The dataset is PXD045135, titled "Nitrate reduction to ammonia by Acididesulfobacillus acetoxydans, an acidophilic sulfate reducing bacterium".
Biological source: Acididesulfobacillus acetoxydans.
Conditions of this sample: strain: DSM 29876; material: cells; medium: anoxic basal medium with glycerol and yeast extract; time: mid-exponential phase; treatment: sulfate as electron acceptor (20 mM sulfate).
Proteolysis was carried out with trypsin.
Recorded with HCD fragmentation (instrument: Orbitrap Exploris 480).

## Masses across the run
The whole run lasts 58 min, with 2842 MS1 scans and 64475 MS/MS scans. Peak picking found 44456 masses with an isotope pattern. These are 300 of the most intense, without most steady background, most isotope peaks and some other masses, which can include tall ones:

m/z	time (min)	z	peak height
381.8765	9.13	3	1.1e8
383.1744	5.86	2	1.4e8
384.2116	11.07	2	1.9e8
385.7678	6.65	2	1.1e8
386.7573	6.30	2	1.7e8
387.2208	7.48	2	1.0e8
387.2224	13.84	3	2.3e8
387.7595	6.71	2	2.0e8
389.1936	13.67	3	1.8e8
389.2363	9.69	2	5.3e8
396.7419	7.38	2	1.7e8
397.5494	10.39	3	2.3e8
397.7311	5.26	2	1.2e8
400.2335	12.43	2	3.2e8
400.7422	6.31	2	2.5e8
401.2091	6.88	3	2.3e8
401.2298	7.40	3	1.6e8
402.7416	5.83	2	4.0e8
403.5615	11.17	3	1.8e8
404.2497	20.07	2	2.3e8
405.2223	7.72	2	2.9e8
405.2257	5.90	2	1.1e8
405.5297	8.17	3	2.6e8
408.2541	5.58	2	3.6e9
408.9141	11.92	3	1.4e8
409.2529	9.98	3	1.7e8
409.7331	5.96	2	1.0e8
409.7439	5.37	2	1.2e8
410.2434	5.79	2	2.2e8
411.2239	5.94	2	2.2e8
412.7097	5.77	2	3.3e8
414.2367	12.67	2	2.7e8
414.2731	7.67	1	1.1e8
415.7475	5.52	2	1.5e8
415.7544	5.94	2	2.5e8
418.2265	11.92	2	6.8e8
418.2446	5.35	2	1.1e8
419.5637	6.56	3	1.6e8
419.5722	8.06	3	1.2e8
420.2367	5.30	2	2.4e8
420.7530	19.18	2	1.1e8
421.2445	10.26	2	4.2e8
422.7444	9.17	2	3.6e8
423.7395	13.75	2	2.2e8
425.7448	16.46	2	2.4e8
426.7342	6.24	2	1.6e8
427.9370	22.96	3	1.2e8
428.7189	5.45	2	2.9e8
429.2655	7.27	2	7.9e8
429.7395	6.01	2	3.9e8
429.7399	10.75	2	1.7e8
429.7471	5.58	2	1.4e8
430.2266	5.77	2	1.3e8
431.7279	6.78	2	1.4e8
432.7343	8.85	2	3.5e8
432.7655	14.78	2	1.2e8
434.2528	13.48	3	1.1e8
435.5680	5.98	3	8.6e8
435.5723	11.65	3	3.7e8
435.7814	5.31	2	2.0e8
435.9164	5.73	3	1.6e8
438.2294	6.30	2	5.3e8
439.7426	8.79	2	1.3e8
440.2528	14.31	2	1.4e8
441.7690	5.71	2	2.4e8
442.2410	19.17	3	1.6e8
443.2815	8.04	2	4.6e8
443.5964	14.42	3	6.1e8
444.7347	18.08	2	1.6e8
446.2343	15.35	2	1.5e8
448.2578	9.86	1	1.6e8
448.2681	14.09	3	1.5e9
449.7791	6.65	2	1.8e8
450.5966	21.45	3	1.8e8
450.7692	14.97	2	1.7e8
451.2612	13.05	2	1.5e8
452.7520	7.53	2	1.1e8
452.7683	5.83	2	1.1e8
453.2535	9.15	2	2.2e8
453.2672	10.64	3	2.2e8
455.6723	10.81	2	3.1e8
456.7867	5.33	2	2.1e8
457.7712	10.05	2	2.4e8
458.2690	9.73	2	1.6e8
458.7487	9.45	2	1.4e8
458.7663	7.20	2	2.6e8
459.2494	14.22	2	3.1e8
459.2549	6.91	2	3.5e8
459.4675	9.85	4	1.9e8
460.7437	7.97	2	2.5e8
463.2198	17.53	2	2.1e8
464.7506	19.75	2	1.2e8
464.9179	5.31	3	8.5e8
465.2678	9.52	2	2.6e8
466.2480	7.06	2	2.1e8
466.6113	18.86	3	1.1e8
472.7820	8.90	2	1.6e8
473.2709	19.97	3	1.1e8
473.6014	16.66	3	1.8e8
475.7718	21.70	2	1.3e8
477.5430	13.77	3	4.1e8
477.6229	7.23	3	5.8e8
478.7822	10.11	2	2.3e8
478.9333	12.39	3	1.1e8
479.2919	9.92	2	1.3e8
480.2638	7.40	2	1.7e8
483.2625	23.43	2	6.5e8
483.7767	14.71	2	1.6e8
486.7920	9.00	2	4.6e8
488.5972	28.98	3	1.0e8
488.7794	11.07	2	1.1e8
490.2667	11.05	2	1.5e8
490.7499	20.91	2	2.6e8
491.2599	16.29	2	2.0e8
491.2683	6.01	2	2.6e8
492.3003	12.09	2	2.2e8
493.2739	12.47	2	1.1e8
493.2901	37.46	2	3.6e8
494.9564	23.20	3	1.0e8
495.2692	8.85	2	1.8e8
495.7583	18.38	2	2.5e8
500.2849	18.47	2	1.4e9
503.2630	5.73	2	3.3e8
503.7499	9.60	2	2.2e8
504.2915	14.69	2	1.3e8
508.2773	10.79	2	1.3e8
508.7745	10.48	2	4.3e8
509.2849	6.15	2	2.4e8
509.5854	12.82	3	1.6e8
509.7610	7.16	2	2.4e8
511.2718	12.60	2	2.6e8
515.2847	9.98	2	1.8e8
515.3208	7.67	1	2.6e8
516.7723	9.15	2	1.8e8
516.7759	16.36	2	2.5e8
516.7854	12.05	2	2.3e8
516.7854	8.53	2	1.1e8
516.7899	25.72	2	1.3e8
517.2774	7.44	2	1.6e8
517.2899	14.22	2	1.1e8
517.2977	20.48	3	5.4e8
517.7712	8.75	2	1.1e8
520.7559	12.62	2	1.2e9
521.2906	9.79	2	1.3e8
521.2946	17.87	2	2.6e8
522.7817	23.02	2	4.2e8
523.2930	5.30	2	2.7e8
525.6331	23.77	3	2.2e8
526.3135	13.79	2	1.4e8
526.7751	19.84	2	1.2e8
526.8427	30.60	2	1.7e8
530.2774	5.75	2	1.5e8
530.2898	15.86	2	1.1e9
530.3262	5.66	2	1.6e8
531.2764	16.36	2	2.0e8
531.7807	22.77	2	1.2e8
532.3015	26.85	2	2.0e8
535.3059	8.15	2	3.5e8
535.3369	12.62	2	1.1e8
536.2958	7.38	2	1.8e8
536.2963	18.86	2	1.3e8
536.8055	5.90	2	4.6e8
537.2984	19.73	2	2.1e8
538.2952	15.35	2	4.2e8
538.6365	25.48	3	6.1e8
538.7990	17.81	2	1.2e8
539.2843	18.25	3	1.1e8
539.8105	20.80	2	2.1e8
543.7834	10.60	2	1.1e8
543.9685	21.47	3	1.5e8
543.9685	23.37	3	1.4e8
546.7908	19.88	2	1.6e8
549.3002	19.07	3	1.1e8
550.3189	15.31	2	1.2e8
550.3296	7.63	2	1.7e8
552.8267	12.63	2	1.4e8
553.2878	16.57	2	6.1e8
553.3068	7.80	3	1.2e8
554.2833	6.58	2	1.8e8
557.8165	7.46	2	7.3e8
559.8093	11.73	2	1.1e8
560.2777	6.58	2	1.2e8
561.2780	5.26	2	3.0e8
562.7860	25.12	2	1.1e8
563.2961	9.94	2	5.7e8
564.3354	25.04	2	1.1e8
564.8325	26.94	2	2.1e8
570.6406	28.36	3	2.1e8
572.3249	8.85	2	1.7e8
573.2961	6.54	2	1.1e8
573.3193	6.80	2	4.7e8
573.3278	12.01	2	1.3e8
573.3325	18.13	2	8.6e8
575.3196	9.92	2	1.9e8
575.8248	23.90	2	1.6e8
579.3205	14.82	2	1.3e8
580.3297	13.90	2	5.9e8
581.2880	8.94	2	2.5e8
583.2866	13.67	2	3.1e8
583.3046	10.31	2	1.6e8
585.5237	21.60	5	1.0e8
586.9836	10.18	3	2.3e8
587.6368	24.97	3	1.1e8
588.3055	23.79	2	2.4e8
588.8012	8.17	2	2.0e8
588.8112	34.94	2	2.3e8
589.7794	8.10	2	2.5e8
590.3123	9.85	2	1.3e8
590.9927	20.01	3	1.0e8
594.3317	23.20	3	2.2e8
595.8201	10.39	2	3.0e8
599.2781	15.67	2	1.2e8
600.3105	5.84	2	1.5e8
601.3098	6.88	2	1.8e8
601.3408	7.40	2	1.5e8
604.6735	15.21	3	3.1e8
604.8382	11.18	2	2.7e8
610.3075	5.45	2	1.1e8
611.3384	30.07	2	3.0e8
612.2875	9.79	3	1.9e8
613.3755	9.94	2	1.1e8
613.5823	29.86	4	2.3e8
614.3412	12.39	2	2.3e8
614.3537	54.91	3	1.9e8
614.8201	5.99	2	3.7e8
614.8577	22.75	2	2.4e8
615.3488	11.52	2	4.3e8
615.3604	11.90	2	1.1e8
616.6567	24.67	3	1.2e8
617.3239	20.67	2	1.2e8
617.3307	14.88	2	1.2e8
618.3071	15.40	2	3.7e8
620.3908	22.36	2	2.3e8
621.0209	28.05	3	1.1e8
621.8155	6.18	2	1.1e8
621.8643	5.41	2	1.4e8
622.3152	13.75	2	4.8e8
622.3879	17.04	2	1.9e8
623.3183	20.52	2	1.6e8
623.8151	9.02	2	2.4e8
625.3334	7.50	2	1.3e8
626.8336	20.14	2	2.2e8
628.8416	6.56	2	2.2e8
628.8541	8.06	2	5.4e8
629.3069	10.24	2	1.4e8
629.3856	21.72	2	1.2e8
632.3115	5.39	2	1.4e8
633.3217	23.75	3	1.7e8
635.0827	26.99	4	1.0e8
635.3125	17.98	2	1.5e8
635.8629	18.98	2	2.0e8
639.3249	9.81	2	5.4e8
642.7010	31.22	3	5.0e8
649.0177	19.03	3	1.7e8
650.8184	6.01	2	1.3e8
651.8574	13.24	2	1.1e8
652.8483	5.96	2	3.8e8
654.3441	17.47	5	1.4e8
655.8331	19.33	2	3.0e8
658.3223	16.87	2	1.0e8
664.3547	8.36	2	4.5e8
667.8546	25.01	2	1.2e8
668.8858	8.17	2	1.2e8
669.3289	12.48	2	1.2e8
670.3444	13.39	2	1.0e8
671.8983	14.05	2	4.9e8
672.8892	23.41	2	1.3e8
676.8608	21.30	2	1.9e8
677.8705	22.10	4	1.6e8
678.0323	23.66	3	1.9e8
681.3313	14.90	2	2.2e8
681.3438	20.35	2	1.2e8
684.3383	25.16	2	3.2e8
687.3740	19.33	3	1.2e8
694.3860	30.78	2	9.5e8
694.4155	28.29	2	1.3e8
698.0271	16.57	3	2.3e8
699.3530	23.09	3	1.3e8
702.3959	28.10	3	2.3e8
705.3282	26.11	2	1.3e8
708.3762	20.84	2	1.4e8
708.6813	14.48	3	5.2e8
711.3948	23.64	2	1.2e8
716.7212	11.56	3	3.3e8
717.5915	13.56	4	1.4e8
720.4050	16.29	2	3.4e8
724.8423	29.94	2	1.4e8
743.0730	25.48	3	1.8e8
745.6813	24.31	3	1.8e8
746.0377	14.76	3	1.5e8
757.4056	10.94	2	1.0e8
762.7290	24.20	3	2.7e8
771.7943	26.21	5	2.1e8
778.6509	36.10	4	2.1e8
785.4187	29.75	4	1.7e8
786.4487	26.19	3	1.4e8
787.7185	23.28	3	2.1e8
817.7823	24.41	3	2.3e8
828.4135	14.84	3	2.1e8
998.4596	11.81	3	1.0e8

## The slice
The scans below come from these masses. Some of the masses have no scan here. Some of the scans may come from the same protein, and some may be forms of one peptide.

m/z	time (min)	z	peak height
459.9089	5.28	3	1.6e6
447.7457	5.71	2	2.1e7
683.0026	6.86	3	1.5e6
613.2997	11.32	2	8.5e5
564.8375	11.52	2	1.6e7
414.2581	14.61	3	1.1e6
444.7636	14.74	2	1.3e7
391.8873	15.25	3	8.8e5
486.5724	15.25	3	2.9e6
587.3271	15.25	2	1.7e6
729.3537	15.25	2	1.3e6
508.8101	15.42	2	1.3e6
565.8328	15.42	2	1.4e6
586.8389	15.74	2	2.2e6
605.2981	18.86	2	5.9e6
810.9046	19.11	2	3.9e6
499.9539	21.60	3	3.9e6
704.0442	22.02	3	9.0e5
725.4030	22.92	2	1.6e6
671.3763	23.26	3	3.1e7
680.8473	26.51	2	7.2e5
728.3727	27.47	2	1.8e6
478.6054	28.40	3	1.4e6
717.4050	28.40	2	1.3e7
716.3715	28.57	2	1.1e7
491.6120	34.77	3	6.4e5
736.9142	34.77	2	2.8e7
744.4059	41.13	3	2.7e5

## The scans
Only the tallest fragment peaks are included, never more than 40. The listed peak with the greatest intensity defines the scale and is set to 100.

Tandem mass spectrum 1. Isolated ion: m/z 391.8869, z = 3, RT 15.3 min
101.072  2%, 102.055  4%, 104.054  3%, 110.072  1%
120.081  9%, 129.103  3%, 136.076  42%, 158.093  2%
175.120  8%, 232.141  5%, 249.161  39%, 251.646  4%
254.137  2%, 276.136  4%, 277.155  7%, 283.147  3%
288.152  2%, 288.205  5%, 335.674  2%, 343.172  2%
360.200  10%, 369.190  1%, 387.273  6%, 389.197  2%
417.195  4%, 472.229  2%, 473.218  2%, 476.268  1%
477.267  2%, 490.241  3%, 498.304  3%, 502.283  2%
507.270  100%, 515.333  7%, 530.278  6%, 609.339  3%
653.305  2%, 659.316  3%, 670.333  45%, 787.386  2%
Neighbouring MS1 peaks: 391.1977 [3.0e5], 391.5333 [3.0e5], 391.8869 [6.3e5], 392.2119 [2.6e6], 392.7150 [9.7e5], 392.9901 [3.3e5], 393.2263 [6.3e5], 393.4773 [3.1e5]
Candidate: MREIEQVIR (0.99)
Labelled peaks: [(101.072, "imm(Q)"), (102.055, "imm(E)"), (104.054, "imm(M)"), (158.093, "y(1)-NH3"), (175.120, "y(1)"), (288.152, "b(2)"), (288.205, "y(2)"), (387.273, "y(3)"), (389.197, "a(3)"), (417.195, "b(3)"), (498.304, "y(4)-NH3"), (502.283, "a(4)"), (515.333, "y(4)"), (530.278, "b(4)"), (659.316, "b(5)"), (787.386, "b(6)")]

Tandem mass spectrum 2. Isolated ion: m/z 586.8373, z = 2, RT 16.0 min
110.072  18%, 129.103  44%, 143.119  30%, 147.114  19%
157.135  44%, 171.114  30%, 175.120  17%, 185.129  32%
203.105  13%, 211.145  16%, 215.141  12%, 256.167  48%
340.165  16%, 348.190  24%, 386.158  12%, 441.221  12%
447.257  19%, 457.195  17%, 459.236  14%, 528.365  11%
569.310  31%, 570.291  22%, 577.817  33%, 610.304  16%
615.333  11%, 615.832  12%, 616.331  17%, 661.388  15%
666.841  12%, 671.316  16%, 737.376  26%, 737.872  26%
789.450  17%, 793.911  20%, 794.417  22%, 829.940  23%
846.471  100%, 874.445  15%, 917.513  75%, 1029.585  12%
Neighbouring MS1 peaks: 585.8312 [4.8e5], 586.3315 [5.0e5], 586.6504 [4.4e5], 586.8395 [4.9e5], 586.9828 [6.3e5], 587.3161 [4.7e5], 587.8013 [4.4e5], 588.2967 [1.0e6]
Candidate: AALAGGATLVSGGK (0.99)
Labelled peaks: [(129.103, "y(1)-H2O"), (147.114, "y(1)"), (256.167, "b(3)"), (348.190, "y(4)"), (447.257, "y(5)"), (661.388, "y(7)"), (789.450, "y(9)"), (846.471, "y(10)"), (917.513, "y(11)")]

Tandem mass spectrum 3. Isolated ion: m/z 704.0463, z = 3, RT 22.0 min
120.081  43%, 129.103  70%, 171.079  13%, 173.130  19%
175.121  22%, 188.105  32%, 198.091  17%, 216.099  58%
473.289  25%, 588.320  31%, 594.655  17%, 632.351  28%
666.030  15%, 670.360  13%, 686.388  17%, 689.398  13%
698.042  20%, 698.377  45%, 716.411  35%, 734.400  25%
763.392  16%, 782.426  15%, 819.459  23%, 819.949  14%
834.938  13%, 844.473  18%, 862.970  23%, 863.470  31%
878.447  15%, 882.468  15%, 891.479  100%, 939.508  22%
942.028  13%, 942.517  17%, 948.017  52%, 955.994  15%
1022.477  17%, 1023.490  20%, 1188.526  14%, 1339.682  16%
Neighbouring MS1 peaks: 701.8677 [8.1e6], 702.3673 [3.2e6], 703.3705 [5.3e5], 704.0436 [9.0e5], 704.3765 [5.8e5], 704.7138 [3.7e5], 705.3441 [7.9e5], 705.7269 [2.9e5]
Candidate: NTLGSGLKGSGFFQKDGQIR (0.99)
Labelled peaks: [(120.081, "imm(F)"), (175.121, "y(1)"), (188.105, "a(2)"), (198.091, "b(2)-H2O"), (216.099, "b(2)"), (473.289, "y(4)"), (588.320, "y(5)"), (594.655, "y(17)^3+"), (632.351, "y(18)^3+"), (666.030, "y(19)^3+"), (670.360, "y(12)^2+"), (698.042, "prec-H2O^3+"), (698.377, "prec-NH3^3+"), (716.411, "y(6)"), (734.400, "y(13)^2+"), (782.426, "y(14)-NH3^2+"), (819.459, "y(15)^2+"), (844.473, "y(7)"), (862.970, "y(16)^2+"), (863.470, "y(16)^2+ M+1"), (882.468, "y(17)-H2O^2+"), (891.479, "y(17)^2+"), (939.508, "y(18)-NH3^2+"), (948.017, "y(18)^2+"), (1339.682, "y(12)")]

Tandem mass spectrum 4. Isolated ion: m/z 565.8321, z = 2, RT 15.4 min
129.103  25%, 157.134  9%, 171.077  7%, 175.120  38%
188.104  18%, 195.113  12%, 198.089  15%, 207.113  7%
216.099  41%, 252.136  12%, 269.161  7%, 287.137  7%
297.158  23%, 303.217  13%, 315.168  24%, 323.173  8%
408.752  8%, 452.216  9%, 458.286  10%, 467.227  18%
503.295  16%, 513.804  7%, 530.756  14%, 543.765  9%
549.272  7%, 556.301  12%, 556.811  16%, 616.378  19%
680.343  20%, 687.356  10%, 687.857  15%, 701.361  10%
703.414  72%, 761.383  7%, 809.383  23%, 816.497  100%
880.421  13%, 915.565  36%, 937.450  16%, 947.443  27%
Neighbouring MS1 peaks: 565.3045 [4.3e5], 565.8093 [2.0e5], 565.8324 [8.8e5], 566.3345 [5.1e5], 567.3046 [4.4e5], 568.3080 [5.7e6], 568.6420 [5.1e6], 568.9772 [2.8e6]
Candidate: NTVLSLAEKR (0.99)
Labelled peaks: [(175.120, "y(1)"), (188.104, "a(2)"), (198.089, "b(2)-H2O"), (216.099, "b(2)"), (297.158, "b(3)-H2O"), (303.217, "y(2)"), (315.168, "b(3)"), (408.752, "y(7)^2+"), (458.286, "y(8)^2+"), (503.295, "y(4)"), (616.378, "y(5)"), (703.414, "y(6)"), (816.497, "y(7)"), (915.565, "y(8)")]

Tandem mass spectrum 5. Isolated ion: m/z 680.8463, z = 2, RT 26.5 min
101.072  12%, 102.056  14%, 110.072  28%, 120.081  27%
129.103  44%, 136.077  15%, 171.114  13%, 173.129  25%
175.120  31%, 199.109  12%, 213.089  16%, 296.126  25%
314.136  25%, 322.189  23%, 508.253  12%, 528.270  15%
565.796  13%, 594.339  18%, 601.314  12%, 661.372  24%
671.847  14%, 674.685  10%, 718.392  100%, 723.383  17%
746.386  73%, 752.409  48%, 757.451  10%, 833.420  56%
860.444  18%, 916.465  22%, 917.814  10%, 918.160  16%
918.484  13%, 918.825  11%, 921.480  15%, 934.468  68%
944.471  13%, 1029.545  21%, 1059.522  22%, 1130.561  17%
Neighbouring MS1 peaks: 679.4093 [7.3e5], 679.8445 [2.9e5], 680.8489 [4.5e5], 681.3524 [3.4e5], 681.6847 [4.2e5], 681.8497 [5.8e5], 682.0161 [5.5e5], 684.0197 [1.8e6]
Candidate: [Glu->pyro-Glu]-ETTLTDGPEIFR (0.55)
Labelled peaks: [(102.056, "imm(E)"), (120.081, "imm(F)"), (175.120, "y(1)"), (213.089, "b(2)"), (296.126, "b(3)-H2O"), (314.136, "b(3)"), (322.189, "y(2)"), (528.270, "b(5)"), (565.796, "y(10)-H2O^2+"), (661.372, "y(5)"), (718.392, "y(6)"), (833.420, "y(7)"), (916.465, "y(8)-H2O"), (934.468, "y(8)"), (1029.545, "y(9)-H2O")]

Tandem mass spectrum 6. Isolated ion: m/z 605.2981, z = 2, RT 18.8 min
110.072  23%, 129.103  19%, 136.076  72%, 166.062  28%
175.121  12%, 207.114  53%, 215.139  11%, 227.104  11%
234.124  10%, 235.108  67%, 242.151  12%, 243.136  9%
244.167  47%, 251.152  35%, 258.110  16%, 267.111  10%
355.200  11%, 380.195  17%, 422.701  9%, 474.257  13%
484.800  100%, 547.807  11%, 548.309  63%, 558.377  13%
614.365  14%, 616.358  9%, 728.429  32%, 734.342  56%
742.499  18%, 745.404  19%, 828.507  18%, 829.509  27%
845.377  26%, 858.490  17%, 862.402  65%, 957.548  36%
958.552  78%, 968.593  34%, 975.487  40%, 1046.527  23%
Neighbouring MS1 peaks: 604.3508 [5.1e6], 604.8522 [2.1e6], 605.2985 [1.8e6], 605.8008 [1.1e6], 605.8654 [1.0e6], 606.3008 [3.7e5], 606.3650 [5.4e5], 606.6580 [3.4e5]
Candidate: YAIQEMTEPK (0.99)
Labelled peaks: [(129.103, "y(1)-H2O"), (136.076, "imm(Y)"), (207.114, "a(2)"), (227.104, "internal EP"), (235.108, "b(2)"), (242.151, "internal IQ"), (244.167, "y(2)"), (258.110, "internal QE"), (355.200, "y(3)-H2O"), (422.701, "y(7)-H2O^2+"), (474.257, "y(4)"), (734.342, "y(6)"), (845.377, "y(7)-NH3"), (862.402, "y(7)"), (975.487, "y(8)"), (1046.527, "y(9)")]

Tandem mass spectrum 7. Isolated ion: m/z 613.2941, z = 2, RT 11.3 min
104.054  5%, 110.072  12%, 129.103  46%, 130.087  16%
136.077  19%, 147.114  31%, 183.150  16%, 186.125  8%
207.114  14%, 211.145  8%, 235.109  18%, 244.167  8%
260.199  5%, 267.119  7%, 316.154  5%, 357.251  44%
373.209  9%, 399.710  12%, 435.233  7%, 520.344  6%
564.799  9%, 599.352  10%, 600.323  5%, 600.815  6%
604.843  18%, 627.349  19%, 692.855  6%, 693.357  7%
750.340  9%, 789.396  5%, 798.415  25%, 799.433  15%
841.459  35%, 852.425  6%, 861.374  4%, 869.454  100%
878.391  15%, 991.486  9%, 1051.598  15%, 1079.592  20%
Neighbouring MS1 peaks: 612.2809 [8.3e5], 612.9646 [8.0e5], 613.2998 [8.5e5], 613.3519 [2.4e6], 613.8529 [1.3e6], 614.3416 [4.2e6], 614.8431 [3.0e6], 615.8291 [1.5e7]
Against scan 6, this peptide measures about 15.99 Da heavier. The peaks in common include that scan's b(2) and y(2). Moved by the same mass: scan 6's y(6) to 750.340, y(7) to 878.391, y(8) to 991.486.
Candidate: YAIQEM[Oxidation]TEPK (0.99)
Labelled peaks: [(104.054, "imm(M)"), (129.103, "y(1)-H2O"), (130.087, "y(1)-NH3"), (136.077, "imm(Y)"), (147.114, "y(1)"), (207.114, "a(2)"), (235.109, "b(2)"), (244.167, "y(2)"), (373.209, "y(3)"), (750.340, "y(6)"), (861.374, "y(7)-NH3"), (878.391, "y(7)"), (991.486, "y(8)")]
Probably co-isolated: RILEDNGAPIK [z=2] - y(2) 260.199, y(3) 357.251, y(6) 599.352, b(5) 627.349, b(7) 798.415, b(8) 869.454, b(10) 1079.592

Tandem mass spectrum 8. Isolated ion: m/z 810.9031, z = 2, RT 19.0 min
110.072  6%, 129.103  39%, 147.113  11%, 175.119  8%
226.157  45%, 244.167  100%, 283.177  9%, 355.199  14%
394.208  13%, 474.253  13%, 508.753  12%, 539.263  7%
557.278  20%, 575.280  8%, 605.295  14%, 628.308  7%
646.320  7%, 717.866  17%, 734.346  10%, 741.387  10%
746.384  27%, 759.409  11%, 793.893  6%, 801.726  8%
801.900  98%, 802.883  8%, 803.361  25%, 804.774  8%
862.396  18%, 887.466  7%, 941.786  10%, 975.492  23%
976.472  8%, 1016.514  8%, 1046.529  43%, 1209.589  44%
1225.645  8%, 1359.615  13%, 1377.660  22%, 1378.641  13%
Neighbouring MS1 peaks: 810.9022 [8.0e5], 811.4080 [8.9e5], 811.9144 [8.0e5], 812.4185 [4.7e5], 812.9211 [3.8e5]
Compared with scan 6, the neutral mass is about 411.21 Da heavier. Shared peaks include that scan's y(2), y(4), y(6), y(7), y(8) and y(9). Moved by the same mass: that scan's b(2) to 646.320 (b(6) here).
Candidate: EGPKYAIQEMTEPK (0.99)
Labelled peaks: [(129.103, "y(1)-H2O"), (147.113, "y(1)"), (226.157, "y(2)-H2O"), (244.167, "y(2)"), (283.177, "internal GPK"), (355.199, "y(3)-H2O"), (394.208, "b(4)-H2O"), (474.253, "y(4)"), (508.753, "b(9)^2+"), (557.278, "b(5)-H2O"), (575.280, "b(5)"), (605.295, "y(5)"), (628.308, "b(6)-H2O"), (646.320, "b(6)"), (717.866, "y(12)^2+"), (734.346, "y(6)"), (741.387, "b(7)-H2O"), (746.384, "y(13)^2+"), (759.409, "b(7)"), (801.900, "prec-H2O^2+"), (862.396, "y(7)"), (887.466, "b(8)"), (975.492, "y(8)"), (1016.514, "b(9)"), (1046.529, "y(9)"), (1209.589, "y(10)"), (1359.615, "b(12)-H2O"), (1377.660, "b(12)")]

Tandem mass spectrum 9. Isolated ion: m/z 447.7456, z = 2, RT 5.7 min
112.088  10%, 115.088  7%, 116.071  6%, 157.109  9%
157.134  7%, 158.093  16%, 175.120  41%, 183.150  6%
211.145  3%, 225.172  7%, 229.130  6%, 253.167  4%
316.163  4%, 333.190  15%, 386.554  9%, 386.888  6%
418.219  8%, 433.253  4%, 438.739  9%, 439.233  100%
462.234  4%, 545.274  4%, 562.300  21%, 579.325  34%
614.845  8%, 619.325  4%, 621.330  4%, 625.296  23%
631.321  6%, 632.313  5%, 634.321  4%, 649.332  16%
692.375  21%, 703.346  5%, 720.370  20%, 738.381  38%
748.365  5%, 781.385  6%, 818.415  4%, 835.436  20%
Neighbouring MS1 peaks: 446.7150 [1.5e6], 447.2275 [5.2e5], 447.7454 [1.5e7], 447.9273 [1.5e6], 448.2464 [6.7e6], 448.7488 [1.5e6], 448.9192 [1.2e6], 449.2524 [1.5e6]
Candidate: RLYESAR (0.99)
Labelled peaks: [(112.088, "imm(R-NH3)"), (157.109, "y(1)-H2O"), (158.093, "y(1)-NH3"), (175.120, "y(1)"), (229.130, "y(2)-NH3"), (253.167, "b(2)-NH3"), (316.163, "y(3)-NH3"), (333.190, "y(3)"), (433.253, "b(3)"), (438.739, "prec-H2O^2+"), (439.233, "prec-NH3^2+"), (462.234, "y(4)"), (545.274, "b(4)-NH3"), (562.300, "b(4)"), (625.296, "y(5)"), (631.321, "b(5)-H2O"), (649.332, "b(5)"), (692.375, "a(6)"), (703.346, "b(6)-NH3"), (720.370, "b(6)"), (738.381, "y(6)")]

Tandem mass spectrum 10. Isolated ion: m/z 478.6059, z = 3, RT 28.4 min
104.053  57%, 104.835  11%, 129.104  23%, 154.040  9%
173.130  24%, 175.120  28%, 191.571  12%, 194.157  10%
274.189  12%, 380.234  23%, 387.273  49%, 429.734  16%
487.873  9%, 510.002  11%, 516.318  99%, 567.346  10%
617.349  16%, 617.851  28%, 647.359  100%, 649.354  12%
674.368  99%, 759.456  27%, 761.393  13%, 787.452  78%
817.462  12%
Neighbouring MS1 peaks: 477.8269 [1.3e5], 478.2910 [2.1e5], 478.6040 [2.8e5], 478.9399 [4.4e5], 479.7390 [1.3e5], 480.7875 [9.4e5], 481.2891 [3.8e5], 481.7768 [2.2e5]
Candidate: TVRPYGLMELVR (0.99)
Labelled peaks: [(104.053, "imm(M)"), (173.130, "a(2)"), (175.120, "y(1)"), (274.189, "y(2)"), (387.273, "y(3)"), (516.318, "y(4)"), (617.349, "b(5)"), (647.359, "y(5)"), (674.368, "b(6)"), (759.456, "a(7)"), (787.452, "b(7)"), (817.462, "y(7)")]

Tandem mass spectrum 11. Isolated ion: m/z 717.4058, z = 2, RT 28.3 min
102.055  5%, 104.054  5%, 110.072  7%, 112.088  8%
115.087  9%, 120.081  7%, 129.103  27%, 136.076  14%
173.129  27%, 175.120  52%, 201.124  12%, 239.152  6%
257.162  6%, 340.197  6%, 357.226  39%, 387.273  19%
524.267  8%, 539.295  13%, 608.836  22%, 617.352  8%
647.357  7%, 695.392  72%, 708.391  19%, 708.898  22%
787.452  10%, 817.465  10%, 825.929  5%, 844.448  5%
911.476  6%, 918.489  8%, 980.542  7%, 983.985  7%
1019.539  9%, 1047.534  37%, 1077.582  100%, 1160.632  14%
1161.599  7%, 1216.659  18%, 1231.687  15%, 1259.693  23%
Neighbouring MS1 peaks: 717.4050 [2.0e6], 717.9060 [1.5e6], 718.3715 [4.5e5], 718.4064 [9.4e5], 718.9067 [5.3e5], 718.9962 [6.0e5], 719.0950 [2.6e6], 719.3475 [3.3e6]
The same neutral mass as scan 10, at another charge and at about the same time. Recurring here: scan 10's b(5), b(7), y(1), y(3), y(5) and y(7).
Candidate: TVRPYGLMELVR (0.99)
Labelled peaks: [(102.055, "imm(E)"), (104.054, "imm(M)"), (112.088, "imm(R-NH3)"), (136.076, "imm(Y)"), (173.129, "a(2)"), (175.120, "y(1)"), (201.124, "b(2)"), (257.162, "y(2)-NH3"), (340.197, "b(3)-NH3"), (357.226, "b(3)"), (387.273, "y(3)"), (524.267, "b(9)^2+"), (539.295, "y(9)^2+"), (608.836, "y(10)-NH3^2+"), (617.352, "b(5)"), (647.357, "y(5)"), (708.391, "prec-H2O^2+"), (708.898, "prec-NH3^2+"), (787.452, "b(7)"), (817.465, "y(7)"), (918.489, "b(8)"), (1019.539, "a(9)"), (1047.534, "b(9)"), (1077.582, "y(9)"), (1160.632, "b(10)"), (1216.659, "y(10)-NH3"), (1231.687, "a(11)"), (1259.693, "b(11)")]

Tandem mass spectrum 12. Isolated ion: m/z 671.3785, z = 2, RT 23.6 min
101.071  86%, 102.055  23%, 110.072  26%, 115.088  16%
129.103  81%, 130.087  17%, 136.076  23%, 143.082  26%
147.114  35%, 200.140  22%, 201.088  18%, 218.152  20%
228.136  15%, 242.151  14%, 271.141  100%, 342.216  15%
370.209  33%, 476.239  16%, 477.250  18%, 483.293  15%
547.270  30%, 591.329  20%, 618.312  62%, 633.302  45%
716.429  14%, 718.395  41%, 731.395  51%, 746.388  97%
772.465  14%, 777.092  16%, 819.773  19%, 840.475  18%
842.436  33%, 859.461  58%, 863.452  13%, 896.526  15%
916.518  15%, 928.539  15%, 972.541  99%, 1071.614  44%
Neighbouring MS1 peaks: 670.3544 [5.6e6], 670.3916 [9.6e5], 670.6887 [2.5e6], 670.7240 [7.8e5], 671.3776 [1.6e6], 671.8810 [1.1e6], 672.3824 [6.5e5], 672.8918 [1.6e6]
Candidate: AAQVLQIAAEEAK (0.99)
Labelled peaks: [(101.071, "imm(Q)"), (102.055, "imm(E)"), (115.088, "a(2)"), (129.103, "y(1)-H2O"), (130.087, "y(1)-NH3"), (143.082, "b(2)"), (147.114, "y(1)"), (200.140, "y(2)-H2O"), (201.088, "internal AE"), (218.152, "y(2)"), (228.136, "internal QV"), (242.151, "internal LQ"), (271.141, "b(3)"), (342.216, "a(4)"), (370.209, "b(4)"), (476.239, "y(4)"), (483.293, "b(5)"), (547.270, "y(5)"), (591.329, "y(11)-H2O^2+"), (618.312, "y(6)"), (731.395, "y(7)"), (842.436, "y(8)-NH3"), (859.461, "y(8)"), (972.541, "y(9)"), (1071.614, "y(10)")]

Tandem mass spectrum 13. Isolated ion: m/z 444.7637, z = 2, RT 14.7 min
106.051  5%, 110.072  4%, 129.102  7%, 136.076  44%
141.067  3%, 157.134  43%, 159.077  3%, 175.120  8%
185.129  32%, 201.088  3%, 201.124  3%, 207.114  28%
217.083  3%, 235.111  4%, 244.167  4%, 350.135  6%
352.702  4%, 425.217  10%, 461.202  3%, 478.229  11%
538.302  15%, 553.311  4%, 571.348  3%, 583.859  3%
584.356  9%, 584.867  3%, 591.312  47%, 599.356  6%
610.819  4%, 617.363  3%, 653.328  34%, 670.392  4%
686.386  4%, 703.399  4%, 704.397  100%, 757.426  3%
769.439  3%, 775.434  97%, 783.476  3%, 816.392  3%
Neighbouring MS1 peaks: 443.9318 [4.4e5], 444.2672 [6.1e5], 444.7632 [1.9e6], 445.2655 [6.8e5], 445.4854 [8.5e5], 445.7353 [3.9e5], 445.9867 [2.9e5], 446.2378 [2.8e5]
Candidate: IAILRSES (0.99)
Labelled peaks: [(106.051, "y(1)"), (157.134, "a(2)"), (185.129, "b(2)"), (217.083, "y(2)-H2O"), (352.702, "y(6)^2+"), (461.202, "y(4)-NH3"), (478.229, "y(4)"), (591.312, "y(5)"), (686.386, "y(6)-H2O"), (704.397, "y(6)"), (757.426, "y(7)-H2O"), (775.434, "y(7)"), (783.476, "b(7)")]

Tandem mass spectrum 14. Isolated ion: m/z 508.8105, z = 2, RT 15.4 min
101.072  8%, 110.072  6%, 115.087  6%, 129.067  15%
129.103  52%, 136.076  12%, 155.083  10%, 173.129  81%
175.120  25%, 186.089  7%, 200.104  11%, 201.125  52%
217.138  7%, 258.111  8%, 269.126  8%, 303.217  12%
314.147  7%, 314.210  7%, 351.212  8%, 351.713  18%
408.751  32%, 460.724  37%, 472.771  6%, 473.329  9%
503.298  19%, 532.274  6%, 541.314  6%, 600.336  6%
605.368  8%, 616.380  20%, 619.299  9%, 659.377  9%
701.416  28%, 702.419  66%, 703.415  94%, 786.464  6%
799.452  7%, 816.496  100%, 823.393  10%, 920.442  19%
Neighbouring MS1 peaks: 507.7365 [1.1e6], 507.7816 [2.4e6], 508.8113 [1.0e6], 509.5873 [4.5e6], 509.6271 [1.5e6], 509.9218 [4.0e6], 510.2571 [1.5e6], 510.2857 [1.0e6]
Against scan 4, this peptide measures about 114.04 Da lighter. The two peak together, so the shorter may have broken off the longer in the ion source. The peaks in common include scan 4's y(1), y(2), y(4), y(5), y(6), y(7) and y(7)^2+. Moved by the same mass: scan 4's b(3) to 201.125 (b(2) here).
Candidate: TVLSLAEKR (0.99)
Labelled peaks: [(173.129, "a(2)"), (175.120, "y(1)"), (201.125, "b(2)"), (303.217, "y(2)"), (314.210, "b(3)"), (408.751, "y(7)^2+"), (503.298, "y(4)"), (616.380, "y(5)"), (703.415, "y(6)"), (816.496, "y(7)")]

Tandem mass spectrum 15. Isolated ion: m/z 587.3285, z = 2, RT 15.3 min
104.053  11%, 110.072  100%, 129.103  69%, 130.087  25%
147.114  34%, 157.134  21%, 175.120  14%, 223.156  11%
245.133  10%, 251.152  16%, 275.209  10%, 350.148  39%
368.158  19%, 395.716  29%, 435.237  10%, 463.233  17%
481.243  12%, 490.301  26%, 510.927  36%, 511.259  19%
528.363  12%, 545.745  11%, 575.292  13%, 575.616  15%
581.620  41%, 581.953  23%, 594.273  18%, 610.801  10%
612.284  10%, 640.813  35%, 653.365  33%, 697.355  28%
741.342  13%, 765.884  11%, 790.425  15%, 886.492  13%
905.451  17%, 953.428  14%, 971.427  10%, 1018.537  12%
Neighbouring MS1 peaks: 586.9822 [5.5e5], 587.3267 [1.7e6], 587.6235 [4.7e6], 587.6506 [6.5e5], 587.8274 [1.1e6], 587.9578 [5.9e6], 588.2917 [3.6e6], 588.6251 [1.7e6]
Candidate: MREIEQVIR (0.90)
Labelled peaks: [(104.053, "imm(M)"), (175.120, "y(1)"), (435.237, "y(7)-NH3^2+"), (886.492, "y(7)")]
Probably co-isolated: ETHLMMLDHYSQKK [z=3] - y(1) 147.114, y(2) 275.209, b(3) 368.158, b(4) 481.243, y(4) 490.301, b(5) 612.284, y(5) 653.365, y(6) 790.425, y(7) 905.451, b(8) 971.427, y(8) 1018.537

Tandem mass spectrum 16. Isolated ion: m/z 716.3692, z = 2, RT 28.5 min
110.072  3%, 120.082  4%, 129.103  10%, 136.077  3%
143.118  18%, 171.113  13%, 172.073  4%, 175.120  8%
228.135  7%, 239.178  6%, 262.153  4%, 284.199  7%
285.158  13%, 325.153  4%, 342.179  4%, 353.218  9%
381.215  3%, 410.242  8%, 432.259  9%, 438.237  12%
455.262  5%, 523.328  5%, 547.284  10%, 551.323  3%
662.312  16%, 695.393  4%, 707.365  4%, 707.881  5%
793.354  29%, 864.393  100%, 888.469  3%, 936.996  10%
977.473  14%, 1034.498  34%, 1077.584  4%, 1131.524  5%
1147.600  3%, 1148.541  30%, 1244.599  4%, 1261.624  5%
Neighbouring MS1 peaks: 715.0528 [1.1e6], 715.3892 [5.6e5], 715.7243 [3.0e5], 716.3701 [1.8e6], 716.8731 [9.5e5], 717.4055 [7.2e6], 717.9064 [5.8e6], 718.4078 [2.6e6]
Candidate: GILNGIAMDDAVSR (0.99)
Labelled peaks: [(143.118, "a(2)"), (171.113, "b(2)"), (172.073, "internal NG"), (175.120, "y(1)"), (228.135, "internal LN"), (262.153, "y(2)"), (284.199, "b(3)"), (285.158, "internal LNG"), (381.215, "b(4)-NH3"), (432.259, "y(4)"), (438.237, "b(5)-NH3"), (455.262, "b(5)"), (547.284, "y(5)"), (551.323, "b(6)-NH3"), (662.312, "y(6)"), (707.365, "prec-H2O^2+"), (793.354, "y(7)"), (864.393, "y(8)"), (977.473, "y(9)"), (1034.498, "y(10)"), (1131.524, "y(11)-NH3"), (1148.541, "y(11)"), (1244.599, "y(12)-NH3"), (1261.624, "y(12)")]

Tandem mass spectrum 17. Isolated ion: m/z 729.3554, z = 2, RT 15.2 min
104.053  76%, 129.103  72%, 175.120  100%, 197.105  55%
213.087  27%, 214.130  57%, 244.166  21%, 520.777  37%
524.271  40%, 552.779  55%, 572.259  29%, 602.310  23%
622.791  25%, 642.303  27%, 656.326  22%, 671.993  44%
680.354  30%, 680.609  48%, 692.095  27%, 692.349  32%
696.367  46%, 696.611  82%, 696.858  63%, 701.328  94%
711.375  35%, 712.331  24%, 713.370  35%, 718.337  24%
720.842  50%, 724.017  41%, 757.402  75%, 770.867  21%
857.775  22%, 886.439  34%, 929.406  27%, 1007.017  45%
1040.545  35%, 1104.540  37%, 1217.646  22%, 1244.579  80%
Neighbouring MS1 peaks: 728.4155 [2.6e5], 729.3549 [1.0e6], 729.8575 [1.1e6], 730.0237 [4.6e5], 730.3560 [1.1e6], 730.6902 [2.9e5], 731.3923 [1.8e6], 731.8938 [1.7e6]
Candidate: GRPFALDEHMER (0.90)
Labelled peaks: [(104.053, "imm(M)"), (175.120, "y(1)"), (197.105, "b(2)-NH3"), (214.130, "b(2)"), (572.259, "y(4)"), (622.791, "y(10)^2+"), (642.303, "b(11)^2+"), (720.842, "prec-NH3^2+"), (757.402, "b(7)"), (886.439, "b(8)"), (929.406, "y(7)"), (1244.579, "y(10)")]

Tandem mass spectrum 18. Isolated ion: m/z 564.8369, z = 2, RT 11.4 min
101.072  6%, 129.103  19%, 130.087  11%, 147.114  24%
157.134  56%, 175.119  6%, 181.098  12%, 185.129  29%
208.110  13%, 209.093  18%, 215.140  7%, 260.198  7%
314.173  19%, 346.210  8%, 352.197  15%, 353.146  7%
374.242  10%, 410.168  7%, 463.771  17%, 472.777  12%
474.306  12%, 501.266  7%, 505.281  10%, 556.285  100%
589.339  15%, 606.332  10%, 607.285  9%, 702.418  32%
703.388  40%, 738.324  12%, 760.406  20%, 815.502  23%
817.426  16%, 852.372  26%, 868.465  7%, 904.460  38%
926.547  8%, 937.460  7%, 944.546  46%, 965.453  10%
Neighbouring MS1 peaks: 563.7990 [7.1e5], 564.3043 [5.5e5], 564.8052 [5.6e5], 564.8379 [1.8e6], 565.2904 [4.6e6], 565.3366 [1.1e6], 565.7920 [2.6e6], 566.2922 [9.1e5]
Candidate: AIEIIDKGAAK (0.99)
Labelled peaks: [(129.103, "y(1)-H2O"), (130.087, "y(1)-NH3"), (147.114, "y(1)"), (157.134, "a(2)"), (185.129, "b(2)"), (314.173, "b(3)"), (346.210, "y(4)"), (463.771, "y(9)-H2O^2+"), (472.777, "y(9)^2+"), (474.306, "y(5)"), (589.339, "y(6)"), (702.418, "y(7)"), (815.502, "y(8)"), (944.546, "y(9)")]
Probably co-isolated: QPSGGPTMNIK [z=2] - y(2) 260.198, y(3) 374.242, y(4) 505.281, y(5) 606.332, y(6) 703.388, y(7) 760.406, y(8) 817.426, y(9) 904.460

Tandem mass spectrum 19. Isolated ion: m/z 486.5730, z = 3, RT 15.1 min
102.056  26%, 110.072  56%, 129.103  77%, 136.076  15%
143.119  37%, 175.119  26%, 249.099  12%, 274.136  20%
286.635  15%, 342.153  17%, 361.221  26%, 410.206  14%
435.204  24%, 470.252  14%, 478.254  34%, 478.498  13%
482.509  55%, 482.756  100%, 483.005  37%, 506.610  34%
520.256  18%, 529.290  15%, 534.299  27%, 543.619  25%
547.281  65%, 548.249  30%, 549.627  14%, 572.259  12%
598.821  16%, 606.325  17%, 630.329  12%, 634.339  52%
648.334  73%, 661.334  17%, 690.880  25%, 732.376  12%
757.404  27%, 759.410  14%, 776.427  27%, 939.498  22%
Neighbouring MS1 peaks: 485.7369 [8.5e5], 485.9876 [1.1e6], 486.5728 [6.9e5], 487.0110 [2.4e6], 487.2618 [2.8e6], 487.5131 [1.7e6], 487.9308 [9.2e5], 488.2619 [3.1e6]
The same neutral mass as scan 17, at another charge and at about the same time. Recurring here: that scan's b(7), y(1) and y(4).
Candidate: GRPFALDEHMER (0.90)
Labelled peaks: [(102.056, "imm(E)"), (110.072, "imm(H)"), (175.119, "y(1)"), (286.635, "y(4)^2+"), (342.153, "y(5)-H2O^2+"), (435.204, "y(3)"), (529.290, "b(5)"), (572.259, "y(4)"), (757.404, "b(7)")]
Probably co-isolated: QGLEHLAEKYKTGESVR [z=4] - y(3) 361.221, y(5) 547.281, y(6) 648.334, y(7) 776.427, y(8) 939.498

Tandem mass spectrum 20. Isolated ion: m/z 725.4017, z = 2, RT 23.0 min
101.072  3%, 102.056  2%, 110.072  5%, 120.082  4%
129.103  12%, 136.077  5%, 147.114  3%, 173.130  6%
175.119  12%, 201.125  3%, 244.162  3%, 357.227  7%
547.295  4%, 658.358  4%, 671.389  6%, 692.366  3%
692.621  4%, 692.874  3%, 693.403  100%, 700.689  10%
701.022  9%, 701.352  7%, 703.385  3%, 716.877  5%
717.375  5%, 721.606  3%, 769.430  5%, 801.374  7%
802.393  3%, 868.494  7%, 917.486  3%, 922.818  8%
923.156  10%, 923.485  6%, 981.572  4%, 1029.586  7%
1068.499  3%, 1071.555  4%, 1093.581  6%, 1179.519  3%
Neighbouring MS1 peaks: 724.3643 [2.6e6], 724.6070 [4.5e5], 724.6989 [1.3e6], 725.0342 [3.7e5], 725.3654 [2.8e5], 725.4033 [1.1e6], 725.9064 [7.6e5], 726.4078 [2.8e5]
Compared with scan 11, this peptide measures about 15.99 Da heavier. Shared peaks include scan 11's b(2), b(3) and y(1). Moved by the same mass, divided by the ion's charge: that scan's y(9) to 1093.581, y(9)^2+ to 547.295.
Candidate: TVRPYGLM[Oxidation]ELVR (0.90)
Labelled peaks: [(102.056, "imm(E)"), (136.077, "imm(Y)"), (173.130, "a(2)"), (175.119, "y(1)"), (201.125, "b(2)"), (357.227, "b(3)"), (547.295, "y(9)^2+"), (693.403, "prec-CH4SO^2+"), (1029.586, "y(9)-CH4SO"), (1093.581, "y(9)")]

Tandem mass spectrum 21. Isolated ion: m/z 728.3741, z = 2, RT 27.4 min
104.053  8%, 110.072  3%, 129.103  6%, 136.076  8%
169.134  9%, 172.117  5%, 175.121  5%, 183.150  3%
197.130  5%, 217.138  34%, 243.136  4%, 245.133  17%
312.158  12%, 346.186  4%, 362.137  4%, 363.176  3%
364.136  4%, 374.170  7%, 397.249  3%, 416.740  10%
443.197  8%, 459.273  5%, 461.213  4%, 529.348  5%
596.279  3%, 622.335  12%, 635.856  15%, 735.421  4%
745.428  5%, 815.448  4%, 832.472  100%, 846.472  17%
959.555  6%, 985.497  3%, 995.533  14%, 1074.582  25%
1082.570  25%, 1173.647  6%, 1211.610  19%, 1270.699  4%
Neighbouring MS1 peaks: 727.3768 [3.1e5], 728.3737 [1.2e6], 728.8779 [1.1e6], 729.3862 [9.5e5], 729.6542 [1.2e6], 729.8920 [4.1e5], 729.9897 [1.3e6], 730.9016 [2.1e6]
Candidate: MLESYPIYINGR (0.99)
Labelled peaks: [(104.053, "imm(M)"), (136.076, "imm(Y)"), (175.121, "y(1)"), (217.138, "a(2)"), (243.136, "internal LE"), (245.133, "b(2)"), (346.186, "y(3)"), (416.740, "y(7)^2+"), (443.197, "b(4)-H2O"), (459.273, "y(4)"), (461.213, "b(4)"), (622.335, "y(5)"), (735.421, "y(6)"), (815.448, "y(7)-NH3"), (832.472, "y(7)"), (995.533, "y(8)"), (1082.570, "y(9)"), (1211.610, "y(10)")]
Probably co-isolated: GEPVDITTDGLLAR [z=2] - y(5) 529.348, y(7) 745.428, y(8) 846.472, y(9) 959.555, y(10) 1074.582

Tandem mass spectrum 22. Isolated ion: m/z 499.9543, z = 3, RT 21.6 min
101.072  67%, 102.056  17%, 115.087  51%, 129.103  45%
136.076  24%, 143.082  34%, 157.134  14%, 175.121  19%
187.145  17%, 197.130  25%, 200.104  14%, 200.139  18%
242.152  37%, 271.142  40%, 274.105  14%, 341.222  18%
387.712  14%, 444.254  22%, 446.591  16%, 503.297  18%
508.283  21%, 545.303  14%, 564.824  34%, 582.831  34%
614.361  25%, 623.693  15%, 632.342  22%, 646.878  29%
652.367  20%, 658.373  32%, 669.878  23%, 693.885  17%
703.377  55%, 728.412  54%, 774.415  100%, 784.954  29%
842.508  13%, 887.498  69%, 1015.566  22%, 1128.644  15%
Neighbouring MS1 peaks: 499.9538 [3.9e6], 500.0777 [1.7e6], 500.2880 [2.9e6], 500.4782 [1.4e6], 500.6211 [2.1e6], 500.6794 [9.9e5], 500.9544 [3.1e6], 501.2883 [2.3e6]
Compared with scan 12, this peptide measures about 156.10 Da heavier. Recurring here: that scan's b(2) and b(3). Shifted by that mass: scan 12's y(4) to 632.342 (y(5) here), y(5) to 703.377 (y(6) here), y(6) to 774.415 (y(7) here), y(7) to 887.498 (y(8) here), y(8) to 1015.566 (y(9) here).
Candidate: AAQVLQIAAEEAKR (0.99)
Labelled peaks: [(101.072, "imm(Q)"), (102.056, "imm(E)"), (115.087, "a(2)"), (143.082, "b(2)"), (175.121, "y(1)"), (200.104, "internal AQ"), (200.139, "internal AK"), (242.152, "internal LQ"), (271.142, "b(3)"), (341.222, "internal QVL"), (387.712, "y(7)^2+"), (444.254, "y(8)^2+"), (503.297, "y(4)"), (508.283, "y(9)^2+"), (564.824, "y(10)^2+"), (614.361, "y(11)^2+"), (632.342, "y(5)"), (669.878, "y(12)-NH3^2+"), (703.377, "y(6)"), (774.415, "y(7)"), (887.498, "y(8)"), (1015.566, "y(9)"), (1128.644, "y(10)")]

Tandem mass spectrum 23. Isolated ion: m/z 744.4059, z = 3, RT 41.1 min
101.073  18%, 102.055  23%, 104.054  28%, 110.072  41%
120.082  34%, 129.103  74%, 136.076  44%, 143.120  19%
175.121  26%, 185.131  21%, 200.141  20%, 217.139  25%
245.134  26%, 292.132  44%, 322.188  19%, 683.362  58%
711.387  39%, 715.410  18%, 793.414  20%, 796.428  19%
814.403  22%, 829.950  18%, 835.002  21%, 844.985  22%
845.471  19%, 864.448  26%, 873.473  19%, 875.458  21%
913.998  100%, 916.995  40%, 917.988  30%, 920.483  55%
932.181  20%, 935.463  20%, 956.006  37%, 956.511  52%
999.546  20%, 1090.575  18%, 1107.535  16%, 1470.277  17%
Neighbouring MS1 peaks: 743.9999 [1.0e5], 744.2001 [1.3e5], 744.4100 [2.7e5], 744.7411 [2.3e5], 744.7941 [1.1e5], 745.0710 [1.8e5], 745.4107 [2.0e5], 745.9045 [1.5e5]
Candidate: no reliable match

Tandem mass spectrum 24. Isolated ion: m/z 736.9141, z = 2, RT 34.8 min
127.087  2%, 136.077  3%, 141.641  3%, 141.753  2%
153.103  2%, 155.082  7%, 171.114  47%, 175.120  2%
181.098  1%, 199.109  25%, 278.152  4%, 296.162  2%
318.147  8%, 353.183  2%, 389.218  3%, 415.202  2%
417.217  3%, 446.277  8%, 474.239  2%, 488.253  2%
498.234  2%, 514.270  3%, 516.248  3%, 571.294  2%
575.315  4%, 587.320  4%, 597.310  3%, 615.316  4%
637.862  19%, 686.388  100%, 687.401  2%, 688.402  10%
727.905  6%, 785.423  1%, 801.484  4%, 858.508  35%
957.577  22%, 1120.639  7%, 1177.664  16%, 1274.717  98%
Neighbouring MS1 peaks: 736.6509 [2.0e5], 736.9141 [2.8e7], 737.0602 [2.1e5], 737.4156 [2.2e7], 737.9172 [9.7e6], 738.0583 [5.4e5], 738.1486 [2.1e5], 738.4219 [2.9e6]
Candidate: TPPGYVGILEGITR (0.99)
Labelled peaks: [(127.087, "internal PG-CO"), (136.077, "imm(Y)"), (155.082, "internal PG"), (171.114, "a(2)"), (175.120, "y(1)"), (181.098, "b(2)-H2O"), (199.109, "b(2)"), (278.152, "b(3)-H2O"), (296.162, "b(3)"), (318.147, "internal PGY"), (353.183, "b(4)"), (415.202, "internal PPGY"), (417.217, "internal PGYV"), (446.277, "y(4)"), (474.239, "internal PGYVG"), (488.253, "a(5)"), (498.234, "b(5)-H2O"), (514.270, "internal PPGYV"), (516.248, "b(5)"), (571.294, "internal PPGYVG"), (575.315, "y(5)"), (587.320, "a(6)"), (597.310, "b(6)-H2O"), (615.316, "b(6)"), (637.862, "y(12)^2+"), (686.388, "y(13)^2+"), (688.402, "y(6)"), (727.905, "prec-H2O^2+"), (785.423, "b(8)"), (801.484, "y(7)"), (858.508, "y(8)"), (957.577, "y(9)"), (1120.639, "y(10)"), (1177.664, "y(11)"), (1274.717, "y(12)")]

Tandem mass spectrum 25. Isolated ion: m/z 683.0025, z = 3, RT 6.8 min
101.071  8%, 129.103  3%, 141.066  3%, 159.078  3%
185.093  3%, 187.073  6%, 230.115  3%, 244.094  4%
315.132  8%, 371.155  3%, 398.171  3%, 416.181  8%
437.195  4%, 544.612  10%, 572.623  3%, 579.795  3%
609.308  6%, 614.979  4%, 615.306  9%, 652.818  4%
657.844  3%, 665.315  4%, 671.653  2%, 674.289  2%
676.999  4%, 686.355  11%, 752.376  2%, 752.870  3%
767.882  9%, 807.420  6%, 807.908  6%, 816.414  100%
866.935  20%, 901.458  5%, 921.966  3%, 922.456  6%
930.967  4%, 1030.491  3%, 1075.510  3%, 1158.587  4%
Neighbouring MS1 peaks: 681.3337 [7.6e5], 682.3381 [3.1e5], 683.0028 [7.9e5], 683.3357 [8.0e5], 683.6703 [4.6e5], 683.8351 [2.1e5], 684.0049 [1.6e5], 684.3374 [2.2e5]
Candidate: ADQTPYGGVKESGNGREGPK (0.90)
Labelled peaks: [(101.071, "imm(Q)"), (129.103, "y(1)-H2O"), (159.078, "a(2)"), (187.073, "b(2)"), (230.115, "internal QT"), (244.094, "internal DQ"), (315.132, "b(3)"), (398.171, "b(4)-H2O"), (416.181, "b(4)"), (579.795, "y(11)^2+"), (657.844, "y(13)^2+"), (676.999, "prec-H2O^3+"), (686.355, "y(14)^2+"), (767.882, "y(15)^2+"), (807.420, "y(16)-H2O^2+"), (807.908, "y(16)-NH3^2+"), (816.414, "y(16)^2+"), (866.935, "y(17)^2+"), (901.458, "y(9)"), (921.966, "y(18)-H2O^2+"), (922.456, "y(18)-NH3^2+"), (930.967, "y(18)^2+"), (1030.491, "y(10)"), (1158.587, "y(11)")]

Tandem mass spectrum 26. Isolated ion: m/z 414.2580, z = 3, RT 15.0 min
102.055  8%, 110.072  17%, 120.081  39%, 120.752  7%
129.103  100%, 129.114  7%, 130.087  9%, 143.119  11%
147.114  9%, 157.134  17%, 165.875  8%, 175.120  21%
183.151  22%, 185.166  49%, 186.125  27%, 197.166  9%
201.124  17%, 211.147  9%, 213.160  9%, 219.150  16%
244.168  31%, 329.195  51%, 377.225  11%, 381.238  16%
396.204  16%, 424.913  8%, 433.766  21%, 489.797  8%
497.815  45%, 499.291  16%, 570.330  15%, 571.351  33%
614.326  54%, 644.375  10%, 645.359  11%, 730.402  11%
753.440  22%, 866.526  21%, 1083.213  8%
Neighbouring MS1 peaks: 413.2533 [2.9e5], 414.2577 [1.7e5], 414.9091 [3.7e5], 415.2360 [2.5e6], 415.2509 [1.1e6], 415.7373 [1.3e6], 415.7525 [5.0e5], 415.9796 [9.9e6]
Candidate: VFKLAEHLKR (0.99)
Labelled peaks: [(102.055, "imm(E)"), (110.072, "imm(H)"), (120.081, "imm(F)"), (129.114, "imm(R)"), (175.120, "y(1)"), (219.150, "a(2)"), (377.225, "y(6)^2+"), (381.238, "y(9)^3+"), (433.766, "y(7)^2+"), (497.815, "y(8)^2+"), (571.351, "y(9)^2+"), (753.440, "y(6)"), (866.526, "y(7)")]

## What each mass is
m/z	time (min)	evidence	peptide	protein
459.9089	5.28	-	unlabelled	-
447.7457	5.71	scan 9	RLYESAR	ilvE
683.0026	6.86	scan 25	ADQTPYGGVKESGNGREGPK	3-sulfolactaldehyde dehydrogenase (A0A8S0W4R4)
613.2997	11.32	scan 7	YAIQEM[Oxidation]TEPK	3-sulfolactaldehyde dehydrogenase (A0A8S0W4R4)
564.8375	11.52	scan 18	AIEIIDKGAAK	Mannose-1-phosphate guanyltransferase (A0A8S0WA67)
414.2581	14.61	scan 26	VFKLAEHLKR	ilvE
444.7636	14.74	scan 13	IAILRSES	Acetolactate synthase small subunit (A0A8S0Y360)
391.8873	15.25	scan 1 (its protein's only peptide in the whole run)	MREIEQVIR	DNA polymerase III subunit delta (A0A8S0X2P7) (rests on one peptide)
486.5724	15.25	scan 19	GRPFALDEHMER	D-alanine aminotransferase (A0A8S0VWN3)
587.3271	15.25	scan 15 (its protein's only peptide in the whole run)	MREIEQVIR	DNA polymerase III subunit delta (A0A8S0X2P7) (rests on one peptide)
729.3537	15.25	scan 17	GRPFALDEHMER	D-alanine aminotransferase (A0A8S0VWN3)
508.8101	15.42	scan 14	TVLSLAEKR	ilvE
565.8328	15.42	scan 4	NTVLSLAEKR	ilvE
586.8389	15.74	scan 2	AALAGGATLVSGGK	3-sulfolactaldehyde dehydrogenase (A0A8S0W4R4)
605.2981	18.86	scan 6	YAIQEMTEPK	3-sulfolactaldehyde dehydrogenase (A0A8S0W4R4)
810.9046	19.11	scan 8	EGPKYAIQEMTEPK	3-sulfolactaldehyde dehydrogenase (A0A8S0W4R4)
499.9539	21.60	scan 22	AAQVLQIAAEEAKR	3-sulfolactaldehyde dehydrogenase (A0A8S0W4R4)
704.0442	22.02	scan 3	NTLGSGLKGSGFFQKDGQIR	Uncharacterized protein (A0A8S0W661)
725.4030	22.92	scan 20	TVRPYGLM[Oxidation]ELVR	Acetolactate synthase small subunit (A0A8S0Y360)
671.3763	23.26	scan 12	AAQVLQIAAEEAK	3-sulfolactaldehyde dehydrogenase (A0A8S0W4R4)
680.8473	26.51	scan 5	[Glu->pyro-Glu]-ETTLTDGPEIFR (uncertain)	ilvE, if the peptide is right
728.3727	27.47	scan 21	MLESYPIYINGR	3-sulfolactaldehyde dehydrogenase (A0A8S0W4R4)
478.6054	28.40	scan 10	TVRPYGLMELVR	Acetolactate synthase small subunit (A0A8S0Y360)
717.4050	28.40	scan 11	TVRPYGLMELVR	Acetolactate synthase small subunit (A0A8S0Y360)
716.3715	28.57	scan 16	GILNGIAMDDAVSR	Mannose-1-phosphate guanyltransferase (A0A8S0WA67)
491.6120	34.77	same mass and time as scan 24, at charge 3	TPPGYVGILEGITR	ilvE
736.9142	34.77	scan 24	TPPGYVGILEGITR	ilvE
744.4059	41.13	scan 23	unlabelled	-

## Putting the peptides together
- Scans 2, 6, 7, 8, 12, 21, 22 and 25: 7 peptides of 3-sulfolactaldehyde dehydrogenase (DEACI_1737, A0A8S0W4R4). These scans cover residues 1-12, 103-116, 339-352 and 438-467 of its 477 residues.
- Scans 4, 9, 14, 24 and 26: 5 peptides of Branched-chain-amino-acid aminotransferase (ilvE, A0A8S0WG78). These scans cover residues 43-58 and 200-223 of its 292 residues. Scan 5 may belong here too.
- Scans 10, 11, 13 and 20: 2 peptides of Acetolactate synthase small subunit (DEACI_2332, A0A8S0Y360). These scans cover residues 137-148 and 152-159 of its 159 residues.
- Scans 16 and 18: 2 peptides of Mannose-1-phosphate guanyltransferase (DEACI_2049, A0A8S0WA67). These scans cover residues 18-28 and 51-64 of its 356 residues.